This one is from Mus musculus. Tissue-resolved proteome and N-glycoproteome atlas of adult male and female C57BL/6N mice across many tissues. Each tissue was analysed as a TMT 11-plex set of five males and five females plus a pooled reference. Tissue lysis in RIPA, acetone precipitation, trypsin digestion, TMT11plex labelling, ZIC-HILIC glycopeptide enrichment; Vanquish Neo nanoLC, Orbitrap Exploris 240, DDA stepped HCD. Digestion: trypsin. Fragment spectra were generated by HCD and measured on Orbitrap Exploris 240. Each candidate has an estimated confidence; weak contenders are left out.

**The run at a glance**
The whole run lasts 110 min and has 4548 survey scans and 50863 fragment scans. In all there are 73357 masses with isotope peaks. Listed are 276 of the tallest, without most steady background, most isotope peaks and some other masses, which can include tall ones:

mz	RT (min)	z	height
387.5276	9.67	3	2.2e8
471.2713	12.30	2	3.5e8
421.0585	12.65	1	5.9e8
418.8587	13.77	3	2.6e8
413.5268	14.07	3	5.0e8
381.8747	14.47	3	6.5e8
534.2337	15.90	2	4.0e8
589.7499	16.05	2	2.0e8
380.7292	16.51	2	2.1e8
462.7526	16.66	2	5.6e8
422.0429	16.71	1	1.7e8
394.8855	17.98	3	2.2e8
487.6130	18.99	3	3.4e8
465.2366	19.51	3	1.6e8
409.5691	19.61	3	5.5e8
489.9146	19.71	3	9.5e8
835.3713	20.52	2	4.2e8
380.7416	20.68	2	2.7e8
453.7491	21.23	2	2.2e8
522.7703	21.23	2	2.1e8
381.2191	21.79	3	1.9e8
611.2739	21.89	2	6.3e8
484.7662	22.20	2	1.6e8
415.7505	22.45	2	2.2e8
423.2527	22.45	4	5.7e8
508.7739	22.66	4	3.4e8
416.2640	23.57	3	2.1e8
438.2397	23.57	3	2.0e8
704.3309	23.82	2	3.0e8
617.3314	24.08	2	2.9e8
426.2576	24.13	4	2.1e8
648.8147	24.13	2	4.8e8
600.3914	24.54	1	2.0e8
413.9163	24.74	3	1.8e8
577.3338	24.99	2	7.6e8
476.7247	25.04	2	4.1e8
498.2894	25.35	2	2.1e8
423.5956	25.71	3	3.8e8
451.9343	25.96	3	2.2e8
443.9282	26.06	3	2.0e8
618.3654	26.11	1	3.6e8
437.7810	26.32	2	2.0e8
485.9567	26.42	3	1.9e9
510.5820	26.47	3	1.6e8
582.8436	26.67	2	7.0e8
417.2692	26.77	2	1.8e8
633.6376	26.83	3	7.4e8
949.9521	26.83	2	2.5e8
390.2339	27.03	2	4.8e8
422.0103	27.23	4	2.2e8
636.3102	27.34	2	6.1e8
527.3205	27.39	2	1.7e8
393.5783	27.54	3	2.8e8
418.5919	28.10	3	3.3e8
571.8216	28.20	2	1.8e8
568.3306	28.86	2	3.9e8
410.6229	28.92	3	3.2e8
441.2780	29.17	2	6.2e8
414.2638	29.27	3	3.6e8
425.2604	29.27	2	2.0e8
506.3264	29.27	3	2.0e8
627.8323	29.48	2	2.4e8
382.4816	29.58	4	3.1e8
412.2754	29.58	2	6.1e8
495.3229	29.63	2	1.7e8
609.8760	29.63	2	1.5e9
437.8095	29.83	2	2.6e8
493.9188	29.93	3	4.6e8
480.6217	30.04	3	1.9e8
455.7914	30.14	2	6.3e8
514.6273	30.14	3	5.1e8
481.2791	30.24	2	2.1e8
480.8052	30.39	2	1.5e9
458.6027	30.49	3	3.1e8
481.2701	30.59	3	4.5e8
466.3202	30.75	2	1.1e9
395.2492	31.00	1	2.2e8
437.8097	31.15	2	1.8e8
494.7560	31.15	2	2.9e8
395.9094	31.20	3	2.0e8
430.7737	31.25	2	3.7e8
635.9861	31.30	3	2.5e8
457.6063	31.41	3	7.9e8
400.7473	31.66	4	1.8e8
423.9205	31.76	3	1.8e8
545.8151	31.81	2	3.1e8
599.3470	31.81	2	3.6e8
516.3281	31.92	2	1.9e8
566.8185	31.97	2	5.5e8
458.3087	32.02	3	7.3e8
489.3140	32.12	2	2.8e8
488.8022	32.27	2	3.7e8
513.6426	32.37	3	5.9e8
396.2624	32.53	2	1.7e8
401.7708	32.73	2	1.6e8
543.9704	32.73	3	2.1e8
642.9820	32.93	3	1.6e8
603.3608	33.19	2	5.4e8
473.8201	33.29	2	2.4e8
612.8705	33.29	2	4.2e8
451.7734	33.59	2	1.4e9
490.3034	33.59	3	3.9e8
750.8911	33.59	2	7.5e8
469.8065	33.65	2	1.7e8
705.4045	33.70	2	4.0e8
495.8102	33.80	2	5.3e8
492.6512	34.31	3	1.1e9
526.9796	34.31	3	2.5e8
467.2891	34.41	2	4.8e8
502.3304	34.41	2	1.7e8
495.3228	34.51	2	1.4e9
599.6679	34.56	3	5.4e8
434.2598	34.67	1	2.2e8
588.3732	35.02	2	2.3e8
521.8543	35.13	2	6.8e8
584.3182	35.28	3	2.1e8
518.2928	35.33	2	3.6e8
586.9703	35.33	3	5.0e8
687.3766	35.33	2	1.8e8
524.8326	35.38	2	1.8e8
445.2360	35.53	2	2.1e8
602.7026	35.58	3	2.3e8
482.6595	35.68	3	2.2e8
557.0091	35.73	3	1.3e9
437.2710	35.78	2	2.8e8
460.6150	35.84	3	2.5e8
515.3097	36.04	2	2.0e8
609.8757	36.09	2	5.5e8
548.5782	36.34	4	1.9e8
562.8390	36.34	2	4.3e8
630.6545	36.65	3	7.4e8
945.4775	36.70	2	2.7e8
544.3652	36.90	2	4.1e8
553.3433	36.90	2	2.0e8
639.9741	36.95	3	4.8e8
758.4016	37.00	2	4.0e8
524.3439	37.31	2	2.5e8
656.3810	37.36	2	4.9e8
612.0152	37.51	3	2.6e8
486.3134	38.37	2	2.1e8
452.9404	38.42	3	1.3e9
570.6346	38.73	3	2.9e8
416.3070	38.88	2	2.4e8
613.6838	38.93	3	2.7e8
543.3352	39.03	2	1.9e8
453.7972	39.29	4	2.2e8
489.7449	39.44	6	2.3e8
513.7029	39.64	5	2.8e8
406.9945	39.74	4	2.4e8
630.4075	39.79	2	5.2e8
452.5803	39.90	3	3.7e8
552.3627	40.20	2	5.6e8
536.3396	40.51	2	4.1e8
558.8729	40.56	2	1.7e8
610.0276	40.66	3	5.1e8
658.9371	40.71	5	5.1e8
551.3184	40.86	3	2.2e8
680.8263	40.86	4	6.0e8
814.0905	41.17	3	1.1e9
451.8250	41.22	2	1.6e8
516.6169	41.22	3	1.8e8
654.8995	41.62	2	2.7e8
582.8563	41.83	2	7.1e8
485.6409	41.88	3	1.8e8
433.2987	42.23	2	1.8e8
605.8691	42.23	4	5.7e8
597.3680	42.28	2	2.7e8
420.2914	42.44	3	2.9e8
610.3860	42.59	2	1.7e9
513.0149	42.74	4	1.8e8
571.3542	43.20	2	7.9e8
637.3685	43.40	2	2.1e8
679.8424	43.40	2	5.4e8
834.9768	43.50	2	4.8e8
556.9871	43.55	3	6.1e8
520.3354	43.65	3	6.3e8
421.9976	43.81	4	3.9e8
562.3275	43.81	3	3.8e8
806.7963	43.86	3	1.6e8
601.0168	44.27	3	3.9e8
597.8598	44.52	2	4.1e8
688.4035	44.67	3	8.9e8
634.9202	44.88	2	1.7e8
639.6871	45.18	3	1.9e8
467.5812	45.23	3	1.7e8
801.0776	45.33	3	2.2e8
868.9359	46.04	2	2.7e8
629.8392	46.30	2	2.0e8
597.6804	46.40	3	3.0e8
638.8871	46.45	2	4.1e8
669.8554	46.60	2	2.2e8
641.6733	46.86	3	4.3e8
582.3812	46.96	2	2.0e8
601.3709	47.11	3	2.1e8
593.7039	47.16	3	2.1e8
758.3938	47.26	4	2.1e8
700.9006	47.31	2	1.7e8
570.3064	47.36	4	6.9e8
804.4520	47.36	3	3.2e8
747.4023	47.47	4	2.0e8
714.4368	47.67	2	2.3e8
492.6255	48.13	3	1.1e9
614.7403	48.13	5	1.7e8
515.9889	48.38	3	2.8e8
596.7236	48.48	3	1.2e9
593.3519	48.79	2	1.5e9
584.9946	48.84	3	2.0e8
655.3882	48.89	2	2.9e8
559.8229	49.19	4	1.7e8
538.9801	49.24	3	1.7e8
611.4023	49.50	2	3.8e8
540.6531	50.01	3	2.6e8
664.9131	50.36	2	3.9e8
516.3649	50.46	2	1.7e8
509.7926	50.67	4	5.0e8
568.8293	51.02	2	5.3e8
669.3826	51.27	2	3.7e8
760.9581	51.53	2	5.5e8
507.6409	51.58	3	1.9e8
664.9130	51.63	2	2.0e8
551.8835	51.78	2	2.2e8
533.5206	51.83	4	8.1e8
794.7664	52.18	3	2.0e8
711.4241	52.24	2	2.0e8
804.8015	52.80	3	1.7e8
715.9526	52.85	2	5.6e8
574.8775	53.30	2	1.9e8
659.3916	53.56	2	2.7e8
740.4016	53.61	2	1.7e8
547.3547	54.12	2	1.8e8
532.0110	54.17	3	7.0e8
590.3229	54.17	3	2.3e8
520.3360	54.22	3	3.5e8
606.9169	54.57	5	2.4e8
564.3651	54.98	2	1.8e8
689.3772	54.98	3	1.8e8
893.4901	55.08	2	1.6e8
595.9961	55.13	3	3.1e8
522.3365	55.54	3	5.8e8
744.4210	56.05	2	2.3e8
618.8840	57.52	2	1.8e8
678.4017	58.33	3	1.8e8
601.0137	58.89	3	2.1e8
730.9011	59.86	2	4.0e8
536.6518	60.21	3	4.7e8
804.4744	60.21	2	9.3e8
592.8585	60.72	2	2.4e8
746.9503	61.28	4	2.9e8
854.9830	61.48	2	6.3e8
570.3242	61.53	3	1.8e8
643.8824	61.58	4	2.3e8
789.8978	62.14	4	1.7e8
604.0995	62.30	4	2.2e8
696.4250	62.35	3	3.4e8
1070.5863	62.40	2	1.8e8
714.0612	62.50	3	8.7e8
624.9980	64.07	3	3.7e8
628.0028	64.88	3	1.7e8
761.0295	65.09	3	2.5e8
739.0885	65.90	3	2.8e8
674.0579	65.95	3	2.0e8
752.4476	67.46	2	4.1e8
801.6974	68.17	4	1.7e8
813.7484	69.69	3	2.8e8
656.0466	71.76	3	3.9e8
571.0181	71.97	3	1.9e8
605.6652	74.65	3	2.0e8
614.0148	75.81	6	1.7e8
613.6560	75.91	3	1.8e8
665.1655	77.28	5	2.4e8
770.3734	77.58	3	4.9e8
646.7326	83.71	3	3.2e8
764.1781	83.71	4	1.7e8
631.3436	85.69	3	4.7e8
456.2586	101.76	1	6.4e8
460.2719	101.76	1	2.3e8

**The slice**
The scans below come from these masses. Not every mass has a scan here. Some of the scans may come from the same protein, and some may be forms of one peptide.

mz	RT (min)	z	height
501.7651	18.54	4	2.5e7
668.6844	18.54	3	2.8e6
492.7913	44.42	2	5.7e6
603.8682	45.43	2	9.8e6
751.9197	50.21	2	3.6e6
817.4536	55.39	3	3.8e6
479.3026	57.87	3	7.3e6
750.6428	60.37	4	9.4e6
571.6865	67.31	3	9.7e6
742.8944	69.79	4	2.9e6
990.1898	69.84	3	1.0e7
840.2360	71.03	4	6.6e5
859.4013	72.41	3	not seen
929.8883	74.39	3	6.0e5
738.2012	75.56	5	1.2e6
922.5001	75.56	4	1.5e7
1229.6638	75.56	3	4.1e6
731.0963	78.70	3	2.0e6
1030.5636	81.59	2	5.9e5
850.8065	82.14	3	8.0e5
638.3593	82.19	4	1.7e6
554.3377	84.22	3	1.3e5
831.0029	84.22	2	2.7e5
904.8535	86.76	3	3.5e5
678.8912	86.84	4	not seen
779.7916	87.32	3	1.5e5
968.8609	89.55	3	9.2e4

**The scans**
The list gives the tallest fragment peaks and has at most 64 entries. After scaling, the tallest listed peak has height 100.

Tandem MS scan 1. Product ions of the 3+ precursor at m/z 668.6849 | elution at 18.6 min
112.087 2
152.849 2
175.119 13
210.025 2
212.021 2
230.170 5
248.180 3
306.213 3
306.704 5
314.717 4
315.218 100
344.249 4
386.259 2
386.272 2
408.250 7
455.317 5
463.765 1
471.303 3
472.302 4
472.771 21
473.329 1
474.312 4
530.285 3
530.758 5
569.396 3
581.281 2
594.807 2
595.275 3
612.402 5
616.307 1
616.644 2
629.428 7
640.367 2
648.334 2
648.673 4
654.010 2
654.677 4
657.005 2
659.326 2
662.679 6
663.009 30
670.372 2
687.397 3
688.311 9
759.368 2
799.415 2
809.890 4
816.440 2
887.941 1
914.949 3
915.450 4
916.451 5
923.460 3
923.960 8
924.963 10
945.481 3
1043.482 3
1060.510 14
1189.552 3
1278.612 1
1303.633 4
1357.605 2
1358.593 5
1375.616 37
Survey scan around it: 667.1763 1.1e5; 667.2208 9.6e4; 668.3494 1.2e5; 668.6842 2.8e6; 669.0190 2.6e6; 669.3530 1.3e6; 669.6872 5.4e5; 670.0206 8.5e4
Annotated peaks: 175.119 y1; 629.428 y3; 315.218 y3++; 408.250 y5++; 472.771 y6++; 530.285 y7++; 594.807 y8++; 659.326 y9++; 759.368 y11++; 809.890 y12++; 386.272 b1; 687.397 b4; 816.440 b5; 945.481 b6; 1060.510 b7; 530.758 b7++; 1189.552 b8; 595.275 b8++; 1375.616 b10; 688.311 b10++; 612.402 y3-NH3; 306.704 y3-NH3++; 463.765 y6-H2O++; 670.372 b4-NH3; 799.415 b5-NH3; 1043.482 b7-NH3; 1357.605 b10-H2O; 1358.593 b10-NH3; 662.679 p-H2O+++; 663.009 p-NH3+++; 455.317 int(PK(+229.16)); 112.087 imm. R-NH3; 230.170 cleaved tag
First choice: (+229.16)-RTAEEEDEADPK(+229.16)R
Match confidence: near certain, 99%
Next best: nothing close
Protein: Ptms protein (Ptms, Q66JR8)

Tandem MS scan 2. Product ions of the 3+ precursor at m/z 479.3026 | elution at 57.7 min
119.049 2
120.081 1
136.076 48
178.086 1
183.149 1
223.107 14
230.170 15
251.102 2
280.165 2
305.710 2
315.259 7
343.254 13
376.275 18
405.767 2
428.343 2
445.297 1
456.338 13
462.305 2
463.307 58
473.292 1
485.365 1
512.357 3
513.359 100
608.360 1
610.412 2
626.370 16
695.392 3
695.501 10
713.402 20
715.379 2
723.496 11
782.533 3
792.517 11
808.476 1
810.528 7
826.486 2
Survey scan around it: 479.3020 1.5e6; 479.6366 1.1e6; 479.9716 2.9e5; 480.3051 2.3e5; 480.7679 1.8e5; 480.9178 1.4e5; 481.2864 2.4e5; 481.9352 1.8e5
Annotated peaks: 376.275 y1; 463.307 y2; 626.370 y3; 713.402 y4; 826.486 y5; 343.254 b1; 456.338 b2; 513.359 b3; 610.412 b4; 723.496 b5; 810.528 b6; 445.297 y2-H2O; 608.360 y3-H2O; 695.392 y4-H2O; 808.476 y5-H2O; 792.517 b6-H2O; 315.259 a1; 428.343 a2; 485.365 a3; 695.501 a5; 782.533 a6; 223.107 int(SY-CO); 251.102 int(SY); 136.076 imm. Y; 230.170 cleaved tag
First choice: (+229.16)-ILGPLSYSK(+229.16)
Match confidence: near certain, 99%
Next best: nothing close
Protein: Lumican (Lum, P51885)

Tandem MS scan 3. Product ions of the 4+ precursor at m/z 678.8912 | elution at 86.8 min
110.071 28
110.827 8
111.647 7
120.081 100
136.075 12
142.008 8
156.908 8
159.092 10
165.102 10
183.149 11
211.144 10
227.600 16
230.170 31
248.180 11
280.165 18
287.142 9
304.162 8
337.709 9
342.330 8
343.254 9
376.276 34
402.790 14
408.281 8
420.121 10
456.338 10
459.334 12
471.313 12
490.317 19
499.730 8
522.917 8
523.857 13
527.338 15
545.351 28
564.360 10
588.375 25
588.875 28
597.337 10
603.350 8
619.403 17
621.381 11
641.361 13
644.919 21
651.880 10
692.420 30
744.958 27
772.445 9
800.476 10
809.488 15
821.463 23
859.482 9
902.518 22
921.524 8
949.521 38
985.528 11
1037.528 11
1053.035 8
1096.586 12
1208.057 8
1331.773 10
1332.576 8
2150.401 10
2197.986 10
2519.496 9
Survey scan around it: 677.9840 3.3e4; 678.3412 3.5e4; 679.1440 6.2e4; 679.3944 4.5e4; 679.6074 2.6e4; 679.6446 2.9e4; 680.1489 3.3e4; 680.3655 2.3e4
Annotated peaks: 376.276 y1; 402.790 y3++; 459.334 y4++; 523.857 y5++; 588.375 y6++; 644.919 y7++; 744.958 y9++; 545.351 b3; 692.420 b4; 821.463 b5; 949.521 b6; 1096.586 b7; 800.476 y10-NH3++; 527.338 b3-H2O; 921.524 a6; 120.081 imm. F; 230.170 cleaved tag; 588.875 y6++ 13C
First choice: (+229.16)-TITFEQFQEALEELAK(+229.16)K(+229.16)
Match confidence: near certain, 98%
Next best: nothing close
Protein: Tubulin polymerization-promoting protein (Tppp, Q7TQD2)

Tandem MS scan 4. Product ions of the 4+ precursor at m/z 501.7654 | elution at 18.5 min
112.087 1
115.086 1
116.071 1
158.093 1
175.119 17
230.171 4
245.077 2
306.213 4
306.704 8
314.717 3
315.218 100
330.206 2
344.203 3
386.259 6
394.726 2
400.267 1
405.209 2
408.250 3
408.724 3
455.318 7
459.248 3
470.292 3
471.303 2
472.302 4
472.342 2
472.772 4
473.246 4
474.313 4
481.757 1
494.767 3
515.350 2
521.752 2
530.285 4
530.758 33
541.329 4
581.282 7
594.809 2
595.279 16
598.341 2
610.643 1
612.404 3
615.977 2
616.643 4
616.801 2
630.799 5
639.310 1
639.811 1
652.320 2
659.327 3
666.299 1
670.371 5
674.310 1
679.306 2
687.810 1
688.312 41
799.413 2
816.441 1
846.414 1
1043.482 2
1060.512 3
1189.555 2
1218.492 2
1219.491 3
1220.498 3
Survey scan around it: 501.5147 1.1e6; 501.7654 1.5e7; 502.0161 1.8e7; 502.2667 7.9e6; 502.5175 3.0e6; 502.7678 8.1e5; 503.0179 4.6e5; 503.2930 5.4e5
The same neutral mass as scan 1, at another charge and at about the same time. Shared peaks include that scan's b10++, y1, y3++, y5++, y6++, y7++, y8++ and y9++.
Annotated peaks: 175.119 y1; 315.218 y3++; 408.250 y5++; 472.772 y6++; 530.285 y7++; 594.809 y8++; 659.327 y9++; 344.203 b4++; 816.441 b5; 408.724 b5++; 473.246 b6++; 1060.512 b7; 530.758 b7++; 1189.555 b8; 595.279 b8++; 630.799 b9++; 688.312 b10++; 610.643 b12+++; 158.093 y1-NH3; 515.350 y2-NH3; 612.404 y3-NH3; 306.704 y3-NH3++; 470.292 b2-NH3; 541.329 b3-NH3; 670.371 b4-NH3; 799.413 b5-NH3; 1043.482 b7-NH3; 521.752 b7-H2O++; 679.306 b10-H2O++; 245.077 int(ED); 455.318 int(PK(+229.16)); 112.087 imm. R-NH3; 230.171 cleaved tag
First choice: (+229.16)-RTAEEEDEADPK(+229.16)R
Match confidence: near certain, 99%
Next best: nothing close
Protein: Ptms protein (Ptms, Q66JR8)

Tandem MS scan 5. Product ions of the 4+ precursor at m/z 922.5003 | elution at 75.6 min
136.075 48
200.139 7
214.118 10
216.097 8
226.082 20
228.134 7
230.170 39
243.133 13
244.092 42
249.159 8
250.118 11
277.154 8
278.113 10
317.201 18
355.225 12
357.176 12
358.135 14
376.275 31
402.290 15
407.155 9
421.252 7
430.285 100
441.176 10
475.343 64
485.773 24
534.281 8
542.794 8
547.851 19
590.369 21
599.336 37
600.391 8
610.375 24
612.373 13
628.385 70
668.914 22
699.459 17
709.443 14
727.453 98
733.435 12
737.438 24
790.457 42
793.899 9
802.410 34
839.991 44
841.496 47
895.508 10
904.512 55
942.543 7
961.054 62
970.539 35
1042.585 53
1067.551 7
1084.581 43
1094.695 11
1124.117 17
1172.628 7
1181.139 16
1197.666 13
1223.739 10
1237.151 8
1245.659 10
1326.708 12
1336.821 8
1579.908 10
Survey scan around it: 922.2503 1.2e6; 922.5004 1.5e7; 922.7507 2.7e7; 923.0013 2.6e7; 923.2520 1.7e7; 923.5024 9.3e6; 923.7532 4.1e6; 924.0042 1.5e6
Annotated peaks: 376.275 y1; 475.343 y2; 590.369 y3; 737.438 y4; 1094.695 y5; 547.851 y5++; 1223.739 y6; 612.373 y6++; 1336.821 y7; 668.914 y7++; 733.435 y8++; 1579.908 y9; 790.457 y9++; 839.991 y10++; 904.512 y11++; 961.054 y12++; 1042.585 y13++; 1124.117 y14++; 1181.139 y15++; 1245.659 y16++; 317.201 b1; 430.285 b2; 628.385 b4; 727.453 b5; 841.496 b6; 970.539 b7; 1084.581 b8; 1197.666 b9; 1326.708 b10; 895.508 y11-H2O++; 1172.628 y15-NH3++; 1237.151 y16-NH3++; 610.375 b4-H2O; 709.443 b5-H2O; 1067.551 b8-NH3; 402.290 a2; 600.391 a4; 699.459 a5; 942.543 a7; 200.139 int(NL-CO); 214.118 int(VN); 216.097 int(NE-CO); 226.082 int(NE-H2O); 228.134 int(NL); 243.133 int(LE); 244.092 int(NE); 249.159 int(YL-CO); 250.118 int(NY-CO); 277.154 int(YL); 278.113 int(NY); 357.176 int(ENL); 358.135 int(NEN); 407.155 int(ENY); 441.176 int(NYY); 136.075 imm. Y; 230.170 cleaved tag
First choice: (+229.16)-SIPTVNENLENYYLEVNELEK(+229.16)FDVK(+229.16)
Match confidence: near certain, 99%
Next best: nothing close
Protein: Lumican (Lum, P51885)

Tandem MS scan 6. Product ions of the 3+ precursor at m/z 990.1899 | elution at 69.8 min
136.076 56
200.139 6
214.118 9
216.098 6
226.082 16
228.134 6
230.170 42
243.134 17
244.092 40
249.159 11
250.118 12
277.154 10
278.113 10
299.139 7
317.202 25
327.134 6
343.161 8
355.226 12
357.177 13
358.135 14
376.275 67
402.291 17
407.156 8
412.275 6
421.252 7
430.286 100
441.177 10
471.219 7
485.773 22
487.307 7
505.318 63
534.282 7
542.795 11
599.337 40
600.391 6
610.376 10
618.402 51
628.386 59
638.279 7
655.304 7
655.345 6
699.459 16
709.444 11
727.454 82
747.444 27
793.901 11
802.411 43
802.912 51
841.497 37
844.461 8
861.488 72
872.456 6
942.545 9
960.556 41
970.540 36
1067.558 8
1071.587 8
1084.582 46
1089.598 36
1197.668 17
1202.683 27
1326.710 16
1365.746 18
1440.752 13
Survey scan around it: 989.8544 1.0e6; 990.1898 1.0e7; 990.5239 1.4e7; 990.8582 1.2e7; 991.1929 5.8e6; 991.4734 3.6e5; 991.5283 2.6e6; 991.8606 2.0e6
Against scan 5, this peptide measures about 718.42 Da lighter. The peaks in common include that scan's b4, b5, b6, b7, b8, b9, b10 and y1. Moved by the same mass: scan 5's y6 to 505.318 (y2 here), y7 to 618.402 (y3 here), y9 to 861.488 (y5 here).
Annotated peaks: 376.275 y1; 505.318 y2; 618.402 y3; 747.444 y4; 861.488 y5; 960.556 y6; 1089.598 y7; 1202.683 y8; 1365.746 y9; 317.202 b1; 430.286 b2; 628.386 b4; 727.454 b5; 841.497 b6; 970.540 b7; 1084.582 b8; 1197.668 b9; 1326.710 b10; 1440.752 b11; 487.307 y2-H2O; 600.391 y3-H2O; 844.461 y5-NH3; 942.545 y6-H2O; 1071.587 y7-H2O; 412.275 b2-H2O; 610.376 b4-H2O; 709.444 b5-H2O; 1067.558 b8-NH3; 402.291 a2; 699.459 a5; 200.139 int(NL-CO); 214.118 int(VN); 216.098 int(NE-CO); 226.082 int(NE-H2O); 228.134 int(NL); 243.134 int(LE); 244.092 int(NE); 249.159 int(YL-CO); 250.118 int(NY-CO); 277.154 int(YL); 278.113 int(NY); 299.139 int(YY-CO); 327.134 int(YY); 343.161 int(VNE); 357.177 int(ENL); 358.135 int(NEN); 407.156 int(ENY); 441.177 int(NYY); 471.219 int(NENL); 655.304 int(PTVNEN); 136.076 imm. Y; 230.170 cleaved tag
First choice: (+229.16)-SIPTVNENLENYYLEVNELEK(+229.16)
Match confidence: near certain, 99%
Next best: nothing close
Protein: Lumican (Lum, P51885)

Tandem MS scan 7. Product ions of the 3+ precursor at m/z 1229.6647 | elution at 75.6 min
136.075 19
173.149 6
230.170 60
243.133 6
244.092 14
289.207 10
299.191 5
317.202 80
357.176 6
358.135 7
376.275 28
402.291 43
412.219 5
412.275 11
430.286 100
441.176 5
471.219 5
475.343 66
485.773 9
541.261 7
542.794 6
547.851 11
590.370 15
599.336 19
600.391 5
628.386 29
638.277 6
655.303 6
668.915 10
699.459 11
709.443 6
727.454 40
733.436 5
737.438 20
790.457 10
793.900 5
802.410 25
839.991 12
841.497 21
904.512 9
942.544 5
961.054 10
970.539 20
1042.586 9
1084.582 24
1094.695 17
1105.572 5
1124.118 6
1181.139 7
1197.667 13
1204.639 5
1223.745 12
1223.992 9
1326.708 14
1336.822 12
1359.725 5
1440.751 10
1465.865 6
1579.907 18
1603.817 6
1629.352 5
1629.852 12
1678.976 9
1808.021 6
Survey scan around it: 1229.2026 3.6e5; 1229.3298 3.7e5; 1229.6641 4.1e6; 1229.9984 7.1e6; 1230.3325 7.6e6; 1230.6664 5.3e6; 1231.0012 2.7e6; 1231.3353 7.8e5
Same neutral mass as scan 5, in a different charge state and at about the same time. Shared peaks include that scan's y9, y9++, y10++, y11++, y12++, y13++, y14++ and y15++.
Annotated peaks: 376.275 y1; 475.343 y2; 590.370 y3; 737.438 y4; 1094.695 y5; 547.851 y5++; 1223.745 y6; 1336.822 y7; 668.915 y7++; 1465.865 y8; 733.436 y8++; 1579.907 y9; 790.457 y9++; 1678.976 y10; 839.991 y10++; 1808.021 y11; 904.512 y11++; 961.054 y12++; 1042.586 y13++; 1124.118 y14++; 1181.139 y15++; 1629.352 y23++; 317.202 b1; 430.286 b2; 628.386 b4; 727.454 b5; 841.497 b6; 970.539 b7; 1084.582 b8; 1197.667 b9; 1326.708 b10; 1440.751 b11; 1603.817 b12; 412.275 b2-H2O; 709.443 b5-H2O; 289.207 a1; 402.291 a2; 600.391 a4; 699.459 a5; 942.544 a7; 1223.992 p-NH3+++; 243.133 int(LE); 244.092 int(NE); 357.176 int(ENL); 358.135 int(NEN); 412.219 int(PTVN); 441.176 int(NYY); 471.219 int(NENL); 541.261 int(PTVNE); 655.303 int(PTVNEN); 136.075 imm. Y; 230.170 cleaved tag; 1629.852 y23++ 13C
First choice: (+229.16)-SIPTVNENLENYYLEVNELEK(+229.16)FDVK(+229.16)
Match confidence: near certain, 99%
Next best: nothing close
Protein: Lumican (Lum, P51885)

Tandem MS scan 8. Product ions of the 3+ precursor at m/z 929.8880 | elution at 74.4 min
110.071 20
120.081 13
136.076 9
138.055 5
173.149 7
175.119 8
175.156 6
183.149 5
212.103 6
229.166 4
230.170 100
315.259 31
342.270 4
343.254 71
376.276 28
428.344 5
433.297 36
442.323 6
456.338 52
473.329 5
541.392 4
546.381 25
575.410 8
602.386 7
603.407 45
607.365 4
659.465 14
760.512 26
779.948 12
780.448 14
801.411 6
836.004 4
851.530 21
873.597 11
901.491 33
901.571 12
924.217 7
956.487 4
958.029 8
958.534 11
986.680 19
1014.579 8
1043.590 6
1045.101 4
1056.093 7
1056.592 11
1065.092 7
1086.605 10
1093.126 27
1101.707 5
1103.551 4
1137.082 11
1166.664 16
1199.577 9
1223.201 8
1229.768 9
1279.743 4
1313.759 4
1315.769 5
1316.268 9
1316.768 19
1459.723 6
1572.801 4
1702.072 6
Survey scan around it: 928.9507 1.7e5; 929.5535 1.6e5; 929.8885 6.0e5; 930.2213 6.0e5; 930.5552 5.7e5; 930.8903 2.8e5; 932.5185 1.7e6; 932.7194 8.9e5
Annotated peaks: 376.276 y1; 433.297 y2; 546.381 y3; 659.465 y4; 760.512 y5; 873.597 y6; 986.680 y7; 1101.707 y8; 1229.768 y9; 851.530 y11++; 1093.126 y16++; 1166.664 y17++; 1223.201 y18++; 343.254 b1; 456.338 b2; 603.407 b3; 1086.605 b8; 779.948 b10++; 901.491 b12++; 958.029 b13++; 1014.579 b14++; 1065.092 b15++; 1056.093 b15-H2O++; 1056.592 b15-NH3++; 315.259 a1; 428.344 a2; 575.410 a3; 924.217 p-NH3+++; 120.081 imm. F; 230.170 cleaved tag; 780.448 b10++ 13C; 958.534 b13++ 13C
First choice: (+229.16)-IIFPAAEDK(+229.16)DQDLITIIGK(+229.16)
Match confidence: near certain, 99%
Next best: nothing close
Protein: Vigilin (Hdlbp, Q8VDJ3)

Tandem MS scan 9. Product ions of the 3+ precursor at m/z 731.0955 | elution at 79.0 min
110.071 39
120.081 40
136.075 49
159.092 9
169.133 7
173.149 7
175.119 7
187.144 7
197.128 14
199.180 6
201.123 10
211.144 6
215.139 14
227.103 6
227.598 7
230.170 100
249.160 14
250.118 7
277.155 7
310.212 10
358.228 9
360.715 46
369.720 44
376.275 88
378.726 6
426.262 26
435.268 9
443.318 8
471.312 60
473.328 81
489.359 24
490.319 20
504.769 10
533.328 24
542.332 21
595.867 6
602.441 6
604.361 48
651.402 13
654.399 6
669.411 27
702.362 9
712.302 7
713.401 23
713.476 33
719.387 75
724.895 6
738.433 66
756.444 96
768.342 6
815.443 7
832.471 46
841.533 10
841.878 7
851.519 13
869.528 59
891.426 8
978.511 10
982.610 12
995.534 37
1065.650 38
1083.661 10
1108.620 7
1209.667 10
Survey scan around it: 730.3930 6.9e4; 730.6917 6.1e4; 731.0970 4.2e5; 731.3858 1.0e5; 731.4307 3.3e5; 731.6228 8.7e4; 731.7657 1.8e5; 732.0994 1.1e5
Annotated peaks: 376.275 y1; 490.319 y2; 604.361 y3; 719.387 y4; 832.471 y5; 995.534 y6; 1108.620 y7; 1209.667 y8; 358.228 b2; 471.312 b3; 669.411 b5; 756.444 b6; 869.528 b7; 982.610 b8; 1083.661 b9; 702.362 y4-NH3; 815.443 y5-NH3; 978.511 y6-NH3; 651.402 b5-H2O; 738.433 b6-H2O; 851.519 b7-H2O; 1065.650 b9-H2O; 443.318 a3; 841.533 a7; 187.144 int(LT-CO); 197.128 int(LT-H2O); 201.123 int(SL); 211.144 int(LP); 215.139 int(LT); 249.160 int(LY-CO); 277.155 int(LY); 136.075 imm. Y; 230.170 cleaved tag
First choice: (+229.16)-AGLPTSLLTLYLDNNK(+229.16)
Match confidence: near certain, 99%
Next best: nothing close
Protein: Lumican (Lum, P51885)

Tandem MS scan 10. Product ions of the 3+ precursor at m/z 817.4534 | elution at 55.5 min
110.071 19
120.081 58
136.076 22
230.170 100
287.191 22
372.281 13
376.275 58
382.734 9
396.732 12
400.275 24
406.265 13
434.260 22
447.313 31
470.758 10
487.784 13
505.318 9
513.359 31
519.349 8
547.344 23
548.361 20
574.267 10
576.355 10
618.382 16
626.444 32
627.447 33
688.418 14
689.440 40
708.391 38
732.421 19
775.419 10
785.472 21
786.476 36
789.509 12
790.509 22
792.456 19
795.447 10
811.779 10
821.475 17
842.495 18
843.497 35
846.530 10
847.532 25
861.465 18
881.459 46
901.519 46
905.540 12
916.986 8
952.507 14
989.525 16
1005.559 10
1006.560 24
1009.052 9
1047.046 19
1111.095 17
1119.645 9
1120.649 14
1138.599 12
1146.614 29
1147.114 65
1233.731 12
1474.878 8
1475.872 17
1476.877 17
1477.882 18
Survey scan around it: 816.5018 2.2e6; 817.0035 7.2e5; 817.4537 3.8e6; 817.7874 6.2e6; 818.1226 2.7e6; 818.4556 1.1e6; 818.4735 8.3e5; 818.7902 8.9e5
Annotated peaks: 376.275 y1; 505.318 y2; 576.355 y3; 689.440 y4; 901.519 y6; 795.447 y12++; 916.986 y14++; 952.507 y15++; 1009.052 y16++; 287.191 b1; 434.260 b2; 547.344 b3; 618.382 b4; 732.421 b5; 861.465 b6; 989.525 b7; 775.419 b12++; 881.459 b14++; 406.265 a2; 519.349 a3; 811.779 p-NH3+++; 120.081 imm. F; 136.076 imm. Y; 230.170 cleaved tag
First choice: (+229.16)-GFLANEQYGALRPDLAEK(+229.16)
Match confidence: near certain, 99%
Next best: nothing close
Protein: 5'(3')-deoxyribonucleotidase, cytosolic type (Nt5c, Q9JM14)

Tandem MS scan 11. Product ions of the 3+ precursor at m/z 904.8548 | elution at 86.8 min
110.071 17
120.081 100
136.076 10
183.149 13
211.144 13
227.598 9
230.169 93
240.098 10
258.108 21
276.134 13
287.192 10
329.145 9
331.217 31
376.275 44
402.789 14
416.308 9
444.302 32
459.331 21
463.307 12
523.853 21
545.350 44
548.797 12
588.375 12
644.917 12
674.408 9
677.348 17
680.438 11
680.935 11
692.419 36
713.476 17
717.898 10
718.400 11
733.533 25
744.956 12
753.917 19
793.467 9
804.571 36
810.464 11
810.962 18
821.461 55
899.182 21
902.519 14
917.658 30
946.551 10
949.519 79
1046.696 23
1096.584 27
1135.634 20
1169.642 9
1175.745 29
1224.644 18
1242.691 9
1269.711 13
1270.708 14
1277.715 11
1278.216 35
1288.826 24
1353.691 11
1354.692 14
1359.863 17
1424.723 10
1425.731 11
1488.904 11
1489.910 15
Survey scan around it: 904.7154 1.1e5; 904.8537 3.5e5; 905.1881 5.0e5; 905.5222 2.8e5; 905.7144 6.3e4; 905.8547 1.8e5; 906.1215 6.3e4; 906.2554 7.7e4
Same neutral mass as scan 3, at another charge and at about the same time. Shared peaks include that scan's b7, y1, y3++, y4++, y5++, y6++, y7++ and y9++.
Annotated peaks: 376.275 y1; 733.533 y2; 804.571 y3; 402.789 y3++; 917.658 y4; 459.331 y4++; 1046.696 y5; 523.853 y5++; 1175.745 y6; 588.375 y6++; 1288.826 y7; 644.917 y7++; 1359.863 y8; 680.438 y8++; 1488.904 y9; 744.956 y9++; 946.551 y12++; 331.217 b1; 444.302 b2; 545.350 b3; 692.419 b4; 821.461 b5; 949.519 b6; 1096.584 b7; 1224.644 b8; 1353.691 b9; 1424.723 b10; 674.408 b4-H2O; 416.308 a2; 793.467 a5; 899.182 p-NH3+++; 240.098 int(EQ-H2O); 258.108 int(EQ); 276.134 int(QF); 329.145 int(QEA); 120.081 imm. F; 230.169 cleaved tag; 680.935 y8++ 13C; 1354.692 b9 13C; 1425.731 b10 13C; 1489.910 y9 13C
First choice: (+229.16)-TITFEQFQEALEELAK(+229.16)K(+229.16)
Match confidence: near certain, 99%
Next best: nothing close
Protein: Tubulin polymerization-promoting protein (Tppp, Q7TQD2)

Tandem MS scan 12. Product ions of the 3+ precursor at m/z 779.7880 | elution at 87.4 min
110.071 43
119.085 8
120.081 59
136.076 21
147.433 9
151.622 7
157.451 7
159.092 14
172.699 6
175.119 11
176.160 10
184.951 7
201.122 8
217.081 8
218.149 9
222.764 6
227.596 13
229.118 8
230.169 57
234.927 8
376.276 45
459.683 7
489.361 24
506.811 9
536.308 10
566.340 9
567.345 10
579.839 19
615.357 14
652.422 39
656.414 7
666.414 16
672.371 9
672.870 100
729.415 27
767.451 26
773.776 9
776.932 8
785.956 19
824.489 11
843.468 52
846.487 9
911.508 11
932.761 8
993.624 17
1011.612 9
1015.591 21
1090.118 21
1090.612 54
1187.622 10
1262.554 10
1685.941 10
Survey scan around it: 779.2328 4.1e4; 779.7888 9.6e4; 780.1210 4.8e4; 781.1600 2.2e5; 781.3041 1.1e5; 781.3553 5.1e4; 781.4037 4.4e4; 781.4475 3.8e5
Annotated peaks: 376.276 y1; 489.361 y2; 652.422 y3; 767.451 y4; 993.624 y6; 1011.612 b5; 579.839 b6++; 615.357 b7++; 672.870 b8++; 729.415 b9++; 785.956 b10++; 1685.941 b11; 843.468 b11++; 773.776 p-H2O+++; 201.122 int(DL-CO); 229.118 int(DL); 120.081 imm. F; 136.076 imm. Y; 230.169 cleaved tag
First choice: (+229.16)-GGYK(+229.16)FFADLLDYIK(+229.16)
Match confidence: near certain, 99%
Next best: nothing close
Protein: Hypoxanthine-guanine phosphoribosyltransferase (Hprt1, P00493)

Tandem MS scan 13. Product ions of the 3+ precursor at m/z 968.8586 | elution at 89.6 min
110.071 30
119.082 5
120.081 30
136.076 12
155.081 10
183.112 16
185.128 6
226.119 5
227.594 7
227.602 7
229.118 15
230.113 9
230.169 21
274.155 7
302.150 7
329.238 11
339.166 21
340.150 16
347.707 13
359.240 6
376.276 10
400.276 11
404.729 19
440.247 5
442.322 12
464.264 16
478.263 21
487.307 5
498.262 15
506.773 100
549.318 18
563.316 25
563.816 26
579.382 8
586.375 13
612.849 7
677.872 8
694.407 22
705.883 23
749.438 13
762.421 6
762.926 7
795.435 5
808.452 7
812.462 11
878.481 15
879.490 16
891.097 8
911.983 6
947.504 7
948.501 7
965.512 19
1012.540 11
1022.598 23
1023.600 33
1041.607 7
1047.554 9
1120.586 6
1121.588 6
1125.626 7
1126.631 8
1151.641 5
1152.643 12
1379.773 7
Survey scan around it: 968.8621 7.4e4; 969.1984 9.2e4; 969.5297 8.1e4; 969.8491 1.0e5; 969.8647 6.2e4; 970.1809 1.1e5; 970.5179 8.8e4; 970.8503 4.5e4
Annotated peaks: 359.240 y3; 812.462 y8; 1022.598 y10; 1151.641 y11; 329.238 b1; 400.276 b2; 487.307 b3; 586.375 b4; 749.438 b5; 878.481 b6; 965.512 b7; 795.435 y8-NH3; 947.504 b7-H2O; 226.119 int(PGA); 302.150 int(PGF); 120.081 imm. F; 136.076 imm. Y; 230.169 cleaved tag; 879.490 b6 13C; 948.501 b7-H2O 13C
First choice: (+229.16)-VASVYESPGFFLNLEPIPGALDALR
Match confidence: very likely, 90%
Next best: nothing close
Protein: 5'(3')-deoxyribonucleotidase, cytosolic type (Nt5c, Q9JM14)

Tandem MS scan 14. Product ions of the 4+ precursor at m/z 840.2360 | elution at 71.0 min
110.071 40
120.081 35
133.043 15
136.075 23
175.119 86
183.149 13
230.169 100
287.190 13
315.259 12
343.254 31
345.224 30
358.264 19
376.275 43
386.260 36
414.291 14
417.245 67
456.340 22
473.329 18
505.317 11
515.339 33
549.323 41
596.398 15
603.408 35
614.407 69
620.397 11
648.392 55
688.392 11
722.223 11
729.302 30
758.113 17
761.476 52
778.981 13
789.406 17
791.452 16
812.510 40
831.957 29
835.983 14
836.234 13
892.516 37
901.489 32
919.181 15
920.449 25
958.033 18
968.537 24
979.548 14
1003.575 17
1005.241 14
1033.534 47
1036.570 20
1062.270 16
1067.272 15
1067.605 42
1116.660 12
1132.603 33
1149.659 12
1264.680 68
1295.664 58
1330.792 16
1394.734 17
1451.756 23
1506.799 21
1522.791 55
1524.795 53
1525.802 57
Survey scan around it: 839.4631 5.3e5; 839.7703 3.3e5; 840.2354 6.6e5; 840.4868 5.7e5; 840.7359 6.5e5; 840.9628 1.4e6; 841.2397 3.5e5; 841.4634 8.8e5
Against scan 8, the neutral mass is about 570.27 Da heavier. Shared peaks include that scan's b1, b2, b3, b12++ and b13++. Shifted by that mass: scan 8's y2 to 1003.575 (y7 here), y3 to 1116.660 (y8 here), y5 to 1330.792 (y10 here).
Annotated peaks: 175.119 y1; 345.224 y3; 1003.575 y7; 1116.660 y8; 1330.792 y10; 778.981 y12++; 758.113 y16+++; 919.181 y21+++; 343.254 b1; 456.340 b2; 603.408 b3; 901.489 b12++; 958.033 b13++; 1005.241 b21+++; 315.259 a1; 835.983 p-NH3++++; 120.081 imm. F; 230.169 cleaved tag; 836.234 p-NH3++++ 13C
First choice: (+229.16)-IIFPAAEDK(+229.16)DQDLITIIGK(+229.16)EDAVR
Match confidence: very likely, 90%
Next best: nothing close
Protein: Vigilin (Hdlbp, Q8VDJ3)
Looks chimeric with: (+229.16)-GVYVLMSGLDLER, 2+, precursor 840.96. Ions: 386.260 b2; 417.245 y3; 549.323 b3; 648.392 b4; 761.476 b5; 789.406 y7; 892.516 b6; 920.449 y8; 979.548 b7; 1033.534 y9; 1036.570 b8; 1132.603 y10; 1149.659 b9; 1264.680 b10; 1295.664 y11; 1394.734 y12

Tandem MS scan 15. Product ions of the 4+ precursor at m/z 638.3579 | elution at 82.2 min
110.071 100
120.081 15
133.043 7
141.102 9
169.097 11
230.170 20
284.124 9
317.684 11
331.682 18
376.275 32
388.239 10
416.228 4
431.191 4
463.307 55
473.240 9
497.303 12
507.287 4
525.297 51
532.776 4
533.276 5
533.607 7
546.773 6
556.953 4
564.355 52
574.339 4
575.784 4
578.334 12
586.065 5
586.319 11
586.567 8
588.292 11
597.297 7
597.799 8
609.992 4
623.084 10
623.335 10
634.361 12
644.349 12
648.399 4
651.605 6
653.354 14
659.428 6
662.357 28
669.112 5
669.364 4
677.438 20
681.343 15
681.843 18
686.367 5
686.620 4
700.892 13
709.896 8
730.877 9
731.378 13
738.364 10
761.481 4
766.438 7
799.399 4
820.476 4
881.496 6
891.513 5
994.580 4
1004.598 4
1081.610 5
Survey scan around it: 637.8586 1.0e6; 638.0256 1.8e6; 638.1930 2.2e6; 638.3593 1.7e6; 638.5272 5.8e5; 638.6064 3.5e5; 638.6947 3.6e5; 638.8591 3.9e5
Annotated peaks: 376.275 y1; 463.307 y2; 578.334 y3; 738.364 y4; 881.496 b5; 994.580 b6; 1081.610 b7; 653.354 b9++; 709.896 b10++; 766.438 b11++; 644.349 b9-H2O++; 700.892 b10-H2O++; 110.071 imm. H; 120.081 imm. F; 133.043 imm. C(cam); 230.170 cleaved tag
First choice: (+229.16)-LDYFLLSHSLLPALC(+57.02)DSK(+229.16)
Match confidence: near certain, 99%
Next best: nothing close
Protein: DNA repair nuclease/redox regulator APEX1 (Apex1, P28352)

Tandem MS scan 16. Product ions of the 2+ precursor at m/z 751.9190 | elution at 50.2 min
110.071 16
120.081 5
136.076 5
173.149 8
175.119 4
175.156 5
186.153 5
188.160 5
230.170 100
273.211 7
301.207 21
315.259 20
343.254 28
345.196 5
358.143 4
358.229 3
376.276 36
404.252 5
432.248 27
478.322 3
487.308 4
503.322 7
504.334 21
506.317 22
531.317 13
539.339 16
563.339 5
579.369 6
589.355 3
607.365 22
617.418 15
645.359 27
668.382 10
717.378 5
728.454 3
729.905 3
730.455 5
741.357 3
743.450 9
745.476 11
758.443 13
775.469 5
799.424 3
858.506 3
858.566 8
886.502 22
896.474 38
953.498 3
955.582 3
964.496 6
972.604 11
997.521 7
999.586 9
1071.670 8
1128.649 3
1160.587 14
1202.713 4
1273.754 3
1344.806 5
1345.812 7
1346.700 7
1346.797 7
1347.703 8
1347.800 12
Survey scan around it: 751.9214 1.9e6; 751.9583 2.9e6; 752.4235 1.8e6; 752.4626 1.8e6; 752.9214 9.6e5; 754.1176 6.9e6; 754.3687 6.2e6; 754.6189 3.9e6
Annotated peaks: 376.276 y1; 539.339 y2; 668.382 y3; 799.424 y4; 896.474 y5; 997.521 y6; 1160.587 y7; 343.254 b1; 506.317 b2; 607.365 b3; 964.496 b6; 589.355 b3-H2O; 315.259 a1; 478.322 a2; 579.369 a3; 358.143 int(PME); 136.076 imm. Y; 230.170 cleaved tag
First choice: (+229.16)-IYTPMEYK(+229.16)
Match confidence: near certain, 99%
Next best: nothing close
Protein: Isocitrate dehydrogenase [NAD] subunit, mitochondrial (Idh3b, A0A668KL51)

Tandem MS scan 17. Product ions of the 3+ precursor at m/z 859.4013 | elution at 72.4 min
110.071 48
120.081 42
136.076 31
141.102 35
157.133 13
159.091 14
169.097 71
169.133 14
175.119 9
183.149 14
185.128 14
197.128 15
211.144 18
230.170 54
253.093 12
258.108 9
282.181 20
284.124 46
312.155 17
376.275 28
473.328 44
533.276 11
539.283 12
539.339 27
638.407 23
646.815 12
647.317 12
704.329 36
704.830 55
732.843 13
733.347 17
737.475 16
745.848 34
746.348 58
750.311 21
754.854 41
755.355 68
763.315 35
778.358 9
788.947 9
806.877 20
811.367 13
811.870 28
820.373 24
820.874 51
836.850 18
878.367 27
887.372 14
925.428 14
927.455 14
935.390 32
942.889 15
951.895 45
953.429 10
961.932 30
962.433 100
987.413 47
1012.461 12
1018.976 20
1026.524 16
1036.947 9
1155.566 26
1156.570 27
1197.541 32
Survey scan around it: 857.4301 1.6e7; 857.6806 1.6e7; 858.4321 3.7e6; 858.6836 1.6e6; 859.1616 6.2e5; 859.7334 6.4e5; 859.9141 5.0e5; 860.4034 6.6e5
Annotated peaks: 533.276 b3; 778.358 b6; 1012.461 b8; 763.315 b12++; 836.850 b13++; 887.372 b14++; 951.895 b15++; 987.413 b16++; 1036.947 b17++; 878.367 b14-H2O++; 942.889 b15-H2O++; 110.071 imm. H; 120.081 imm. F; 136.076 imm. Y; 230.170 cleaved tag
First choice: (+229.16)-TSDMGGYATC(+57.02)HDFTEAVITALS
Match confidence: very likely, 90%
Next best: nothing close
Protein: Isocitrate dehydrogenase [NAD] subunit, mitochondrial (Idh3b, A0A668KL51)

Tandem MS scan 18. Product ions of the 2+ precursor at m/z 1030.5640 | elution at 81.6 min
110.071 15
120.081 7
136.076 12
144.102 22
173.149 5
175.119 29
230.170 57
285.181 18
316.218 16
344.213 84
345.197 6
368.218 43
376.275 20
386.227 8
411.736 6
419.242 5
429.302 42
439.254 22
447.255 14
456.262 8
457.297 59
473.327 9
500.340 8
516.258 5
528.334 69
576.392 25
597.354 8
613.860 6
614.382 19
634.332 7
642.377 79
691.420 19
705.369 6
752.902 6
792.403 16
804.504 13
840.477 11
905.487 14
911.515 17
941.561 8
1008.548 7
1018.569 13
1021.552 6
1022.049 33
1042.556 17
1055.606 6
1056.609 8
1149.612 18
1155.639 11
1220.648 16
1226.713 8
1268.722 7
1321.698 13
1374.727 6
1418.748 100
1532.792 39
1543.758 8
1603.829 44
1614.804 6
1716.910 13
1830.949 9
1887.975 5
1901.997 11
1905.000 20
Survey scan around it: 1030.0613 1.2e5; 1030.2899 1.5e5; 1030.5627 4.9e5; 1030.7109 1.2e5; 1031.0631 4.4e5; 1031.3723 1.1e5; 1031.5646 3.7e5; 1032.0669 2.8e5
Annotated peaks: 175.119 y1; 419.242 y3; 634.332 y5; 705.369 y6; 792.403 y7; 905.487 y8; 1018.569 y9; 1149.612 y10; 1220.648 y11; 1321.698 y12; 1418.748 y13; 1532.792 y14; 1603.829 y15; 1716.910 y16; 344.213 b1; 457.297 b2; 528.334 b3; 642.377 b4; 840.477 b6; 911.515 b7; 1042.556 b8; 1155.639 b9; 1268.722 b10; 516.258 y4-NH3; 316.218 a1; 429.302 a2; 500.340 a3; 614.382 a4; 1021.552 p-H2O++; 1022.049 p-NH3++; 230.170 cleaved tag
First choice: (+229.16)-NIANPTAMLLSATNMLR
Match confidence: near certain, 99%
Next best: nothing close
Protein: Isocitrate dehydrogenase [NAD] subunit, mitochondrial (Idh3b, A0A668KL51)

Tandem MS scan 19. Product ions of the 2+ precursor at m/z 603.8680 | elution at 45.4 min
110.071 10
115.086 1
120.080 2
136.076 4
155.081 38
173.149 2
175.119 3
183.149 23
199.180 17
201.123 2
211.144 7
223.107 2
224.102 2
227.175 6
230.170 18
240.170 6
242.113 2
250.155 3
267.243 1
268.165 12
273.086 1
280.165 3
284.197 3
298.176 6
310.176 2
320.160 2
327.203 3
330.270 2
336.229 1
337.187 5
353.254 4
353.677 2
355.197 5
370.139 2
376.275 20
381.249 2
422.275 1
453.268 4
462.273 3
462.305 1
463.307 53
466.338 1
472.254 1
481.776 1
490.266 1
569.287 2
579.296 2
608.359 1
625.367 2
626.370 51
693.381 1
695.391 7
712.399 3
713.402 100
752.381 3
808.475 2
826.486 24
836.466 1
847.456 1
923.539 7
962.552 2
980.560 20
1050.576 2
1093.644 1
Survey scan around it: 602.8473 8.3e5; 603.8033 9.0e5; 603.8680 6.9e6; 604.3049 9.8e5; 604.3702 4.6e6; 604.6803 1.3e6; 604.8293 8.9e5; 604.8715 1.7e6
Against scan 2, the neutral mass is about 229.16 Da lighter. The peaks in common include scan 2's y1, y2, y3, y4 and y5. Shifted by that mass: scan 2's b2 to 227.175, b3 to 284.197, b4 to 381.249.
Annotated peaks: 376.275 y1; 463.307 y2; 626.370 y3; 713.402 y4; 826.486 y5; 923.539 y6; 462.273 y6++; 980.560 y7; 1093.644 y8; 227.175 b2; 284.197 b3; 381.249 b4; 608.359 y3-H2O; 695.391 y4-H2O; 808.475 y5-H2O; 453.268 y6-H2O++; 962.552 y7-H2O; 481.776 y7-H2O++; 199.180 a2; 353.254 a4; 155.081 int(GP); 183.149 int(PL-CO); 201.123 int(LS); 211.144 int(PL); 268.165 int(LGP); 280.165 int(PLS-H2O); 298.176 int(PLS); 355.197 int(GPLS); 136.076 imm. Y; 230.170 cleaved tag
First choice: ILGPLSYSK(+229.16)
Match confidence: near certain, 99%
Next best: nothing close
Protein: Lumican (Lum, P51885)

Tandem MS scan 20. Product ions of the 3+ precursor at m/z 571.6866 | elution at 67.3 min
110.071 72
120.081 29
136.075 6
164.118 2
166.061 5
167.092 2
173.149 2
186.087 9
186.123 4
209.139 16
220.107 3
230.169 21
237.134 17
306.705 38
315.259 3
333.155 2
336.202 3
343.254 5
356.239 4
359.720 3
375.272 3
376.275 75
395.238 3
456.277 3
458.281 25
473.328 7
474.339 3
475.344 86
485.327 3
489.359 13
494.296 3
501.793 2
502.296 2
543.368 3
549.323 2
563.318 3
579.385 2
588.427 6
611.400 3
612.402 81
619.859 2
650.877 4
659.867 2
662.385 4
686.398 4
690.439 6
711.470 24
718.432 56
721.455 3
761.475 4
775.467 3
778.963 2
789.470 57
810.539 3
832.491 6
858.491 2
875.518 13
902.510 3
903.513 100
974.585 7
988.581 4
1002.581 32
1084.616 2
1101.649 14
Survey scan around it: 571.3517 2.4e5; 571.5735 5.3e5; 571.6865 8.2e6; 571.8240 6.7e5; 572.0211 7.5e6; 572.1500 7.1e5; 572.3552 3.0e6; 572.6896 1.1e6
Annotated peaks: 376.275 y1; 475.344 y2; 612.402 y3; 306.705 y3++; 711.470 y4; 356.239 y4++; 810.539 y5; 343.254 b1; 458.281 b2; 718.432 b4; 789.470 b5; 903.513 b6; 1002.581 b7; 1101.649 b8; 619.859 b9++; 1084.616 b8-NH3; 315.259 a1; 543.368 a3; 690.439 a4; 761.475 a5; 875.518 a6; 974.585 a7; 186.087 int(AN); 209.139 int(VH-CO); 237.134 int(VH); 333.155 int(FAN); 336.202 int(VVH); 110.071 imm. H; 120.081 imm. F; 230.169 cleaved tag
First choice: (+229.16)-LDLFANVVHVK(+229.16)
Match confidence: near certain, 99%
Next best: nothing close
Protein: Isocitrate dehydrogenase [NAD] subunit, mitochondrial (Idh3b, A0A668KL51)

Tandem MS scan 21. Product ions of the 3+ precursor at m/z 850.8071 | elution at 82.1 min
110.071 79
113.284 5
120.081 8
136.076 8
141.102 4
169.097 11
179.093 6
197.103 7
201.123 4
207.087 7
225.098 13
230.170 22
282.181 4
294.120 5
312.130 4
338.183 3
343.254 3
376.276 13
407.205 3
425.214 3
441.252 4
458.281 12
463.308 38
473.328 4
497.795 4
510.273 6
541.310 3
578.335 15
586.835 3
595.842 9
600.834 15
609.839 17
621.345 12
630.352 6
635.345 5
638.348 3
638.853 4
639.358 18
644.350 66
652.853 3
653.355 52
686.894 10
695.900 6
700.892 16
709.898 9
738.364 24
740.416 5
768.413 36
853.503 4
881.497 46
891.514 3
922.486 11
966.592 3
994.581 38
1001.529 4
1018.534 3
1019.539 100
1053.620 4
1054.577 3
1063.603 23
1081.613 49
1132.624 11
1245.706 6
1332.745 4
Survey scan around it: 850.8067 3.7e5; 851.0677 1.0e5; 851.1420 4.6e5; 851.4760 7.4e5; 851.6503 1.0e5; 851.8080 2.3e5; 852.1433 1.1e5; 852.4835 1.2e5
Same neutral mass as scan 15, at another charge and at about the same time. Shared peaks include that scan's b6, b7, b9++, b10++, y1, y2, y3 and y4.
Annotated peaks: 376.276 y1; 463.308 y2; 578.335 y3; 738.364 y4; 922.486 y6; 1019.539 y7; 510.273 y7++; 1132.624 y8; 1245.706 y9; 1332.745 y10; 343.254 b1; 458.281 b2; 621.345 b3; 768.413 b4; 881.497 b5; 994.581 b6; 1081.613 b7; 609.839 b8++; 653.355 b9++; 709.898 b10++; 1001.529 y7-H2O; 1063.603 b7-H2O; 600.834 b8-H2O++; 644.350 b9-H2O++; 700.892 b10-H2O++; 740.416 a4; 853.503 a5; 966.592 a6; 1053.620 a7; 141.102 int(PA-CO); 169.097 int(PA); 197.103 int(SH-CO); 201.123 int(LS); 207.087 int(SH-H2O); 225.098 int(SH); 282.181 int(LPA); 294.120 int(SHS-H2O); 312.130 int(SHS); 338.183 int(LSH); 425.214 int(LSHS); 110.071 imm. H; 120.081 imm. F; 136.076 imm. Y; 230.170 cleaved tag
First choice: (+229.16)-LDYFLLSHSLLPALC(+57.02)DSK(+229.16)
Match confidence: near certain, 99%
Next best: nothing close
Protein: DNA repair nuclease/redox regulator APEX1 (Apex1, P28352)

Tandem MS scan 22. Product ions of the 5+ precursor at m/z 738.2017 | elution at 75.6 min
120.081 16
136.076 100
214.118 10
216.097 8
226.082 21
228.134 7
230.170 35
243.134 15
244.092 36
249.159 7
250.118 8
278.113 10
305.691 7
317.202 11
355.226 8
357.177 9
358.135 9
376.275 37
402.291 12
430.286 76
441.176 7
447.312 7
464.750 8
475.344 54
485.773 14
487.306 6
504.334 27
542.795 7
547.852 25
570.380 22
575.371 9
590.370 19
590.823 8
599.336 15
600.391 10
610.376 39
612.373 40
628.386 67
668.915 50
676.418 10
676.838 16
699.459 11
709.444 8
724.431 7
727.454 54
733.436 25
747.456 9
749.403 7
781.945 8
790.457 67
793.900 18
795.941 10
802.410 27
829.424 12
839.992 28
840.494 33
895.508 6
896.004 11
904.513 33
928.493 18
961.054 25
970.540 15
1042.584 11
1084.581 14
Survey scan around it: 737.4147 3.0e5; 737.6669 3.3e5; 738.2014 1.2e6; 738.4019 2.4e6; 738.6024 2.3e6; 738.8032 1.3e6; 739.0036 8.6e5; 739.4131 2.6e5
The same neutral mass as scan 5, in a different charge state and at about the same time. Recurring here: scan 5's y6++, y7++, y8++, y9++, y10++, y11++, y12++ and y13++.
Annotated peaks: 376.275 y1; 475.344 y2; 590.370 y3; 547.852 y5++; 612.373 y6++; 668.915 y7++; 733.436 y8++; 790.457 y9++; 839.992 y10++; 904.513 y11++; 961.054 y12++; 1042.584 y13++; 317.202 b1; 430.286 b2; 628.386 b4; 727.454 b5; 970.540 b7; 1084.581 b8; 724.431 y8-H2O++; 781.945 y9-NH3++; 895.508 y11-H2O++; 896.004 y11-NH3++; 610.376 b4-H2O; 709.444 b5-H2O; 402.291 a2; 600.391 a4; 699.459 a5; 214.118 int(VN); 216.097 int(NE-CO); 226.082 int(NE-H2O); 228.134 int(NL); 243.134 int(LE); 244.092 int(NE); 250.118 int(NY-CO); 278.113 int(NY); 357.177 int(ENL); 358.135 int(NEN); 441.176 int(NYY); 487.306 int(EK(+229.16)); 749.403 int(EK(+229.16)FD); 120.081 imm. F; 136.076 imm. Y; 230.170 cleaved tag; 840.494 y10++ 13C
First choice: (+229.16)-SIPTVNENLENYYLEVNELEK(+229.16)FDVK(+229.16)
Match confidence: near certain, 99%
Next best: nothing close
Protein: Lumican (Lum, P51885)
Looks chimeric with: (+229.16)-DINQEVYNFLATAGAK(+229.16), 3+, precursor 738.07. Ions: 447.312 y2; 504.334 y3; 575.371 y4; 676.418 y5; 747.456 y6; 829.424 b5; 928.493 b6

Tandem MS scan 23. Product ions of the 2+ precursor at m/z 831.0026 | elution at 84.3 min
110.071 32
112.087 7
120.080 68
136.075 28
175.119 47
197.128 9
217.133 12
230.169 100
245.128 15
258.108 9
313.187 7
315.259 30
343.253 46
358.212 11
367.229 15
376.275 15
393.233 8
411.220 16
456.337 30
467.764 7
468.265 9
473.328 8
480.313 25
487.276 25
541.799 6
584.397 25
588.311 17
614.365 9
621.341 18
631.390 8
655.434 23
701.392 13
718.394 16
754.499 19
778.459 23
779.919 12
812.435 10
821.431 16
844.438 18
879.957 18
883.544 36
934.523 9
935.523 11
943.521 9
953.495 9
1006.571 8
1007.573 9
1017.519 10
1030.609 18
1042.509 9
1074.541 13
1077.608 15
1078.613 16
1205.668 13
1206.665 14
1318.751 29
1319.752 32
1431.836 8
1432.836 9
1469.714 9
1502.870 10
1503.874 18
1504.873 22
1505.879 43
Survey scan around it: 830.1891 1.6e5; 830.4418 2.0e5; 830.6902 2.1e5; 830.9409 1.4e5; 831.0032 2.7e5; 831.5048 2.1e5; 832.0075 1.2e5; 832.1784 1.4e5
Annotated peaks: 175.119 y1; 631.390 y5; 778.459 y6; 1006.571 y8; 1077.608 y9; 1205.668 y10; 1318.751 y11; 343.253 b1; 456.337 b2; 584.397 b3; 655.434 b4; 754.499 b5; 883.544 b6; 1030.609 b7; 614.365 y5-NH3; 315.259 a1; 313.187 int(LQA); 358.212 int(PFL); 112.087 imm. R-NH3; 120.080 imm. F; 230.169 cleaved tag; 1007.573 y8 13C; 1078.613 y9 13C; 1206.665 y10 13C; 1319.752 y11 13C
First choice: (+229.16)-ILQAVEFPFLVR
Match confidence: near certain, 99%
Next best: nothing close
Protein: cAMP-dependent protein kinase catalytic subunit beta (Prkacb, P68181)
Looks chimeric with: (+229.16)-EQPLDEEMK(+229.16)EAFQNAYLELGGLGER, 4+, precursor 831.93. Ions: 588.311 y6; 701.392 y7; 812.435 b5; 943.521 y9

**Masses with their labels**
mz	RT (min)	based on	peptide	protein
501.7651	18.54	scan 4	(+229.16)-RTAEEEDEADPK(+229.16)R	Ptms
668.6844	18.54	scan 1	(+229.16)-RTAEEEDEADPK(+229.16)R	Ptms
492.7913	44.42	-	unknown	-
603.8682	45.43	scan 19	ILGPLSYSK(+229.16)	Lum
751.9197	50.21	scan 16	(+229.16)-IYTPMEYK(+229.16)	Idh3b
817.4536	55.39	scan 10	(+229.16)-GFLANEQYGALRPDLAEK(+229.16)	Nt5c
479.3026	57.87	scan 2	(+229.16)-ILGPLSYSK(+229.16)	Lum
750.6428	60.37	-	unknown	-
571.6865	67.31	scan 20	(+229.16)-LDLFANVVHVK(+229.16)	Idh3b
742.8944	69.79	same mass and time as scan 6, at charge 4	(+229.16)-SIPTVNENLENYYLEVNELEK(+229.16)	Lum
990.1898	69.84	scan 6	(+229.16)-SIPTVNENLENYYLEVNELEK(+229.16)	Lum
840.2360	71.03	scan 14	(+229.16)-IIFPAAEDK(+229.16)DQDLITIIGK(+229.16)EDAVR	Hdlbp
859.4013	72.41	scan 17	(+229.16)-TSDMGGYATC(+57.02)HDFTEAVITALS	Idh3b
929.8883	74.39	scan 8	(+229.16)-IIFPAAEDK(+229.16)DQDLITIIGK(+229.16)	Hdlbp
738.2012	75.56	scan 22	(+229.16)-SIPTVNENLENYYLEVNELEK(+229.16)FDVK(+229.16)	Lum
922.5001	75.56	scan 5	(+229.16)-SIPTVNENLENYYLEVNELEK(+229.16)FDVK(+229.16)	Lum
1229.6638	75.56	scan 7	(+229.16)-SIPTVNENLENYYLEVNELEK(+229.16)FDVK(+229.16)	Lum
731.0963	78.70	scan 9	(+229.16)-AGLPTSLLTLYLDNNK(+229.16)	Lum
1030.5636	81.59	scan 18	(+229.16)-NIANPTAMLLSATNMLR	Idh3b
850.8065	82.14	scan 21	(+229.16)-LDYFLLSHSLLPALC(+57.02)DSK(+229.16)	Apex1
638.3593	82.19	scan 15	(+229.16)-LDYFLLSHSLLPALC(+57.02)DSK(+229.16)	Apex1
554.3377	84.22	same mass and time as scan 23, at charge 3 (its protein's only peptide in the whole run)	(+229.16)-ILQAVEFPFLVR	Prkacb (rests on one peptide)
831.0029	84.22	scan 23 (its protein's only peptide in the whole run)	(+229.16)-ILQAVEFPFLVR	Prkacb (rests on one peptide)
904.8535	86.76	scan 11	(+229.16)-TITFEQFQEALEELAK(+229.16)K(+229.16)	Tppp
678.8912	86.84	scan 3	(+229.16)-TITFEQFQEALEELAK(+229.16)K(+229.16)	Tppp
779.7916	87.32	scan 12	(+229.16)-GGYK(+229.16)FFADLLDYIK(+229.16)	Hprt1
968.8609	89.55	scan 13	(+229.16)-VASVYESPGFFLNLEPIPGALDALR	Nt5c

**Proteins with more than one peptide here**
- Scans 2, 5, 6, 7, 9, 19 and 22: 4 peptides of Lumican (Lum, P51885). These scans cover residues 201-216, 268-292 and 297-305 of its 338 residues.
- Scans 8 and 14: 2 peptides of Vigilin (Hdlbp, Q8VDJ3). These scans cover residues 761-784 of its 1268 residues.
- Scans 10 and 13: 2 peptides of 5'(3')-deoxyribonucleotidase, cytosolic type (Nt5c, Q9JM14). These scans cover residues 45-87 of its 200 residues.
- Scans 16, 17, 18 and 20: 4 peptides of Isocitrate dehydrogenase [NAD] subunit, mitochondrial (Idh3b, A0A668KL51). These scans cover residues 114-121, 135-145, 317-333 and 359-380 of its 380 residues.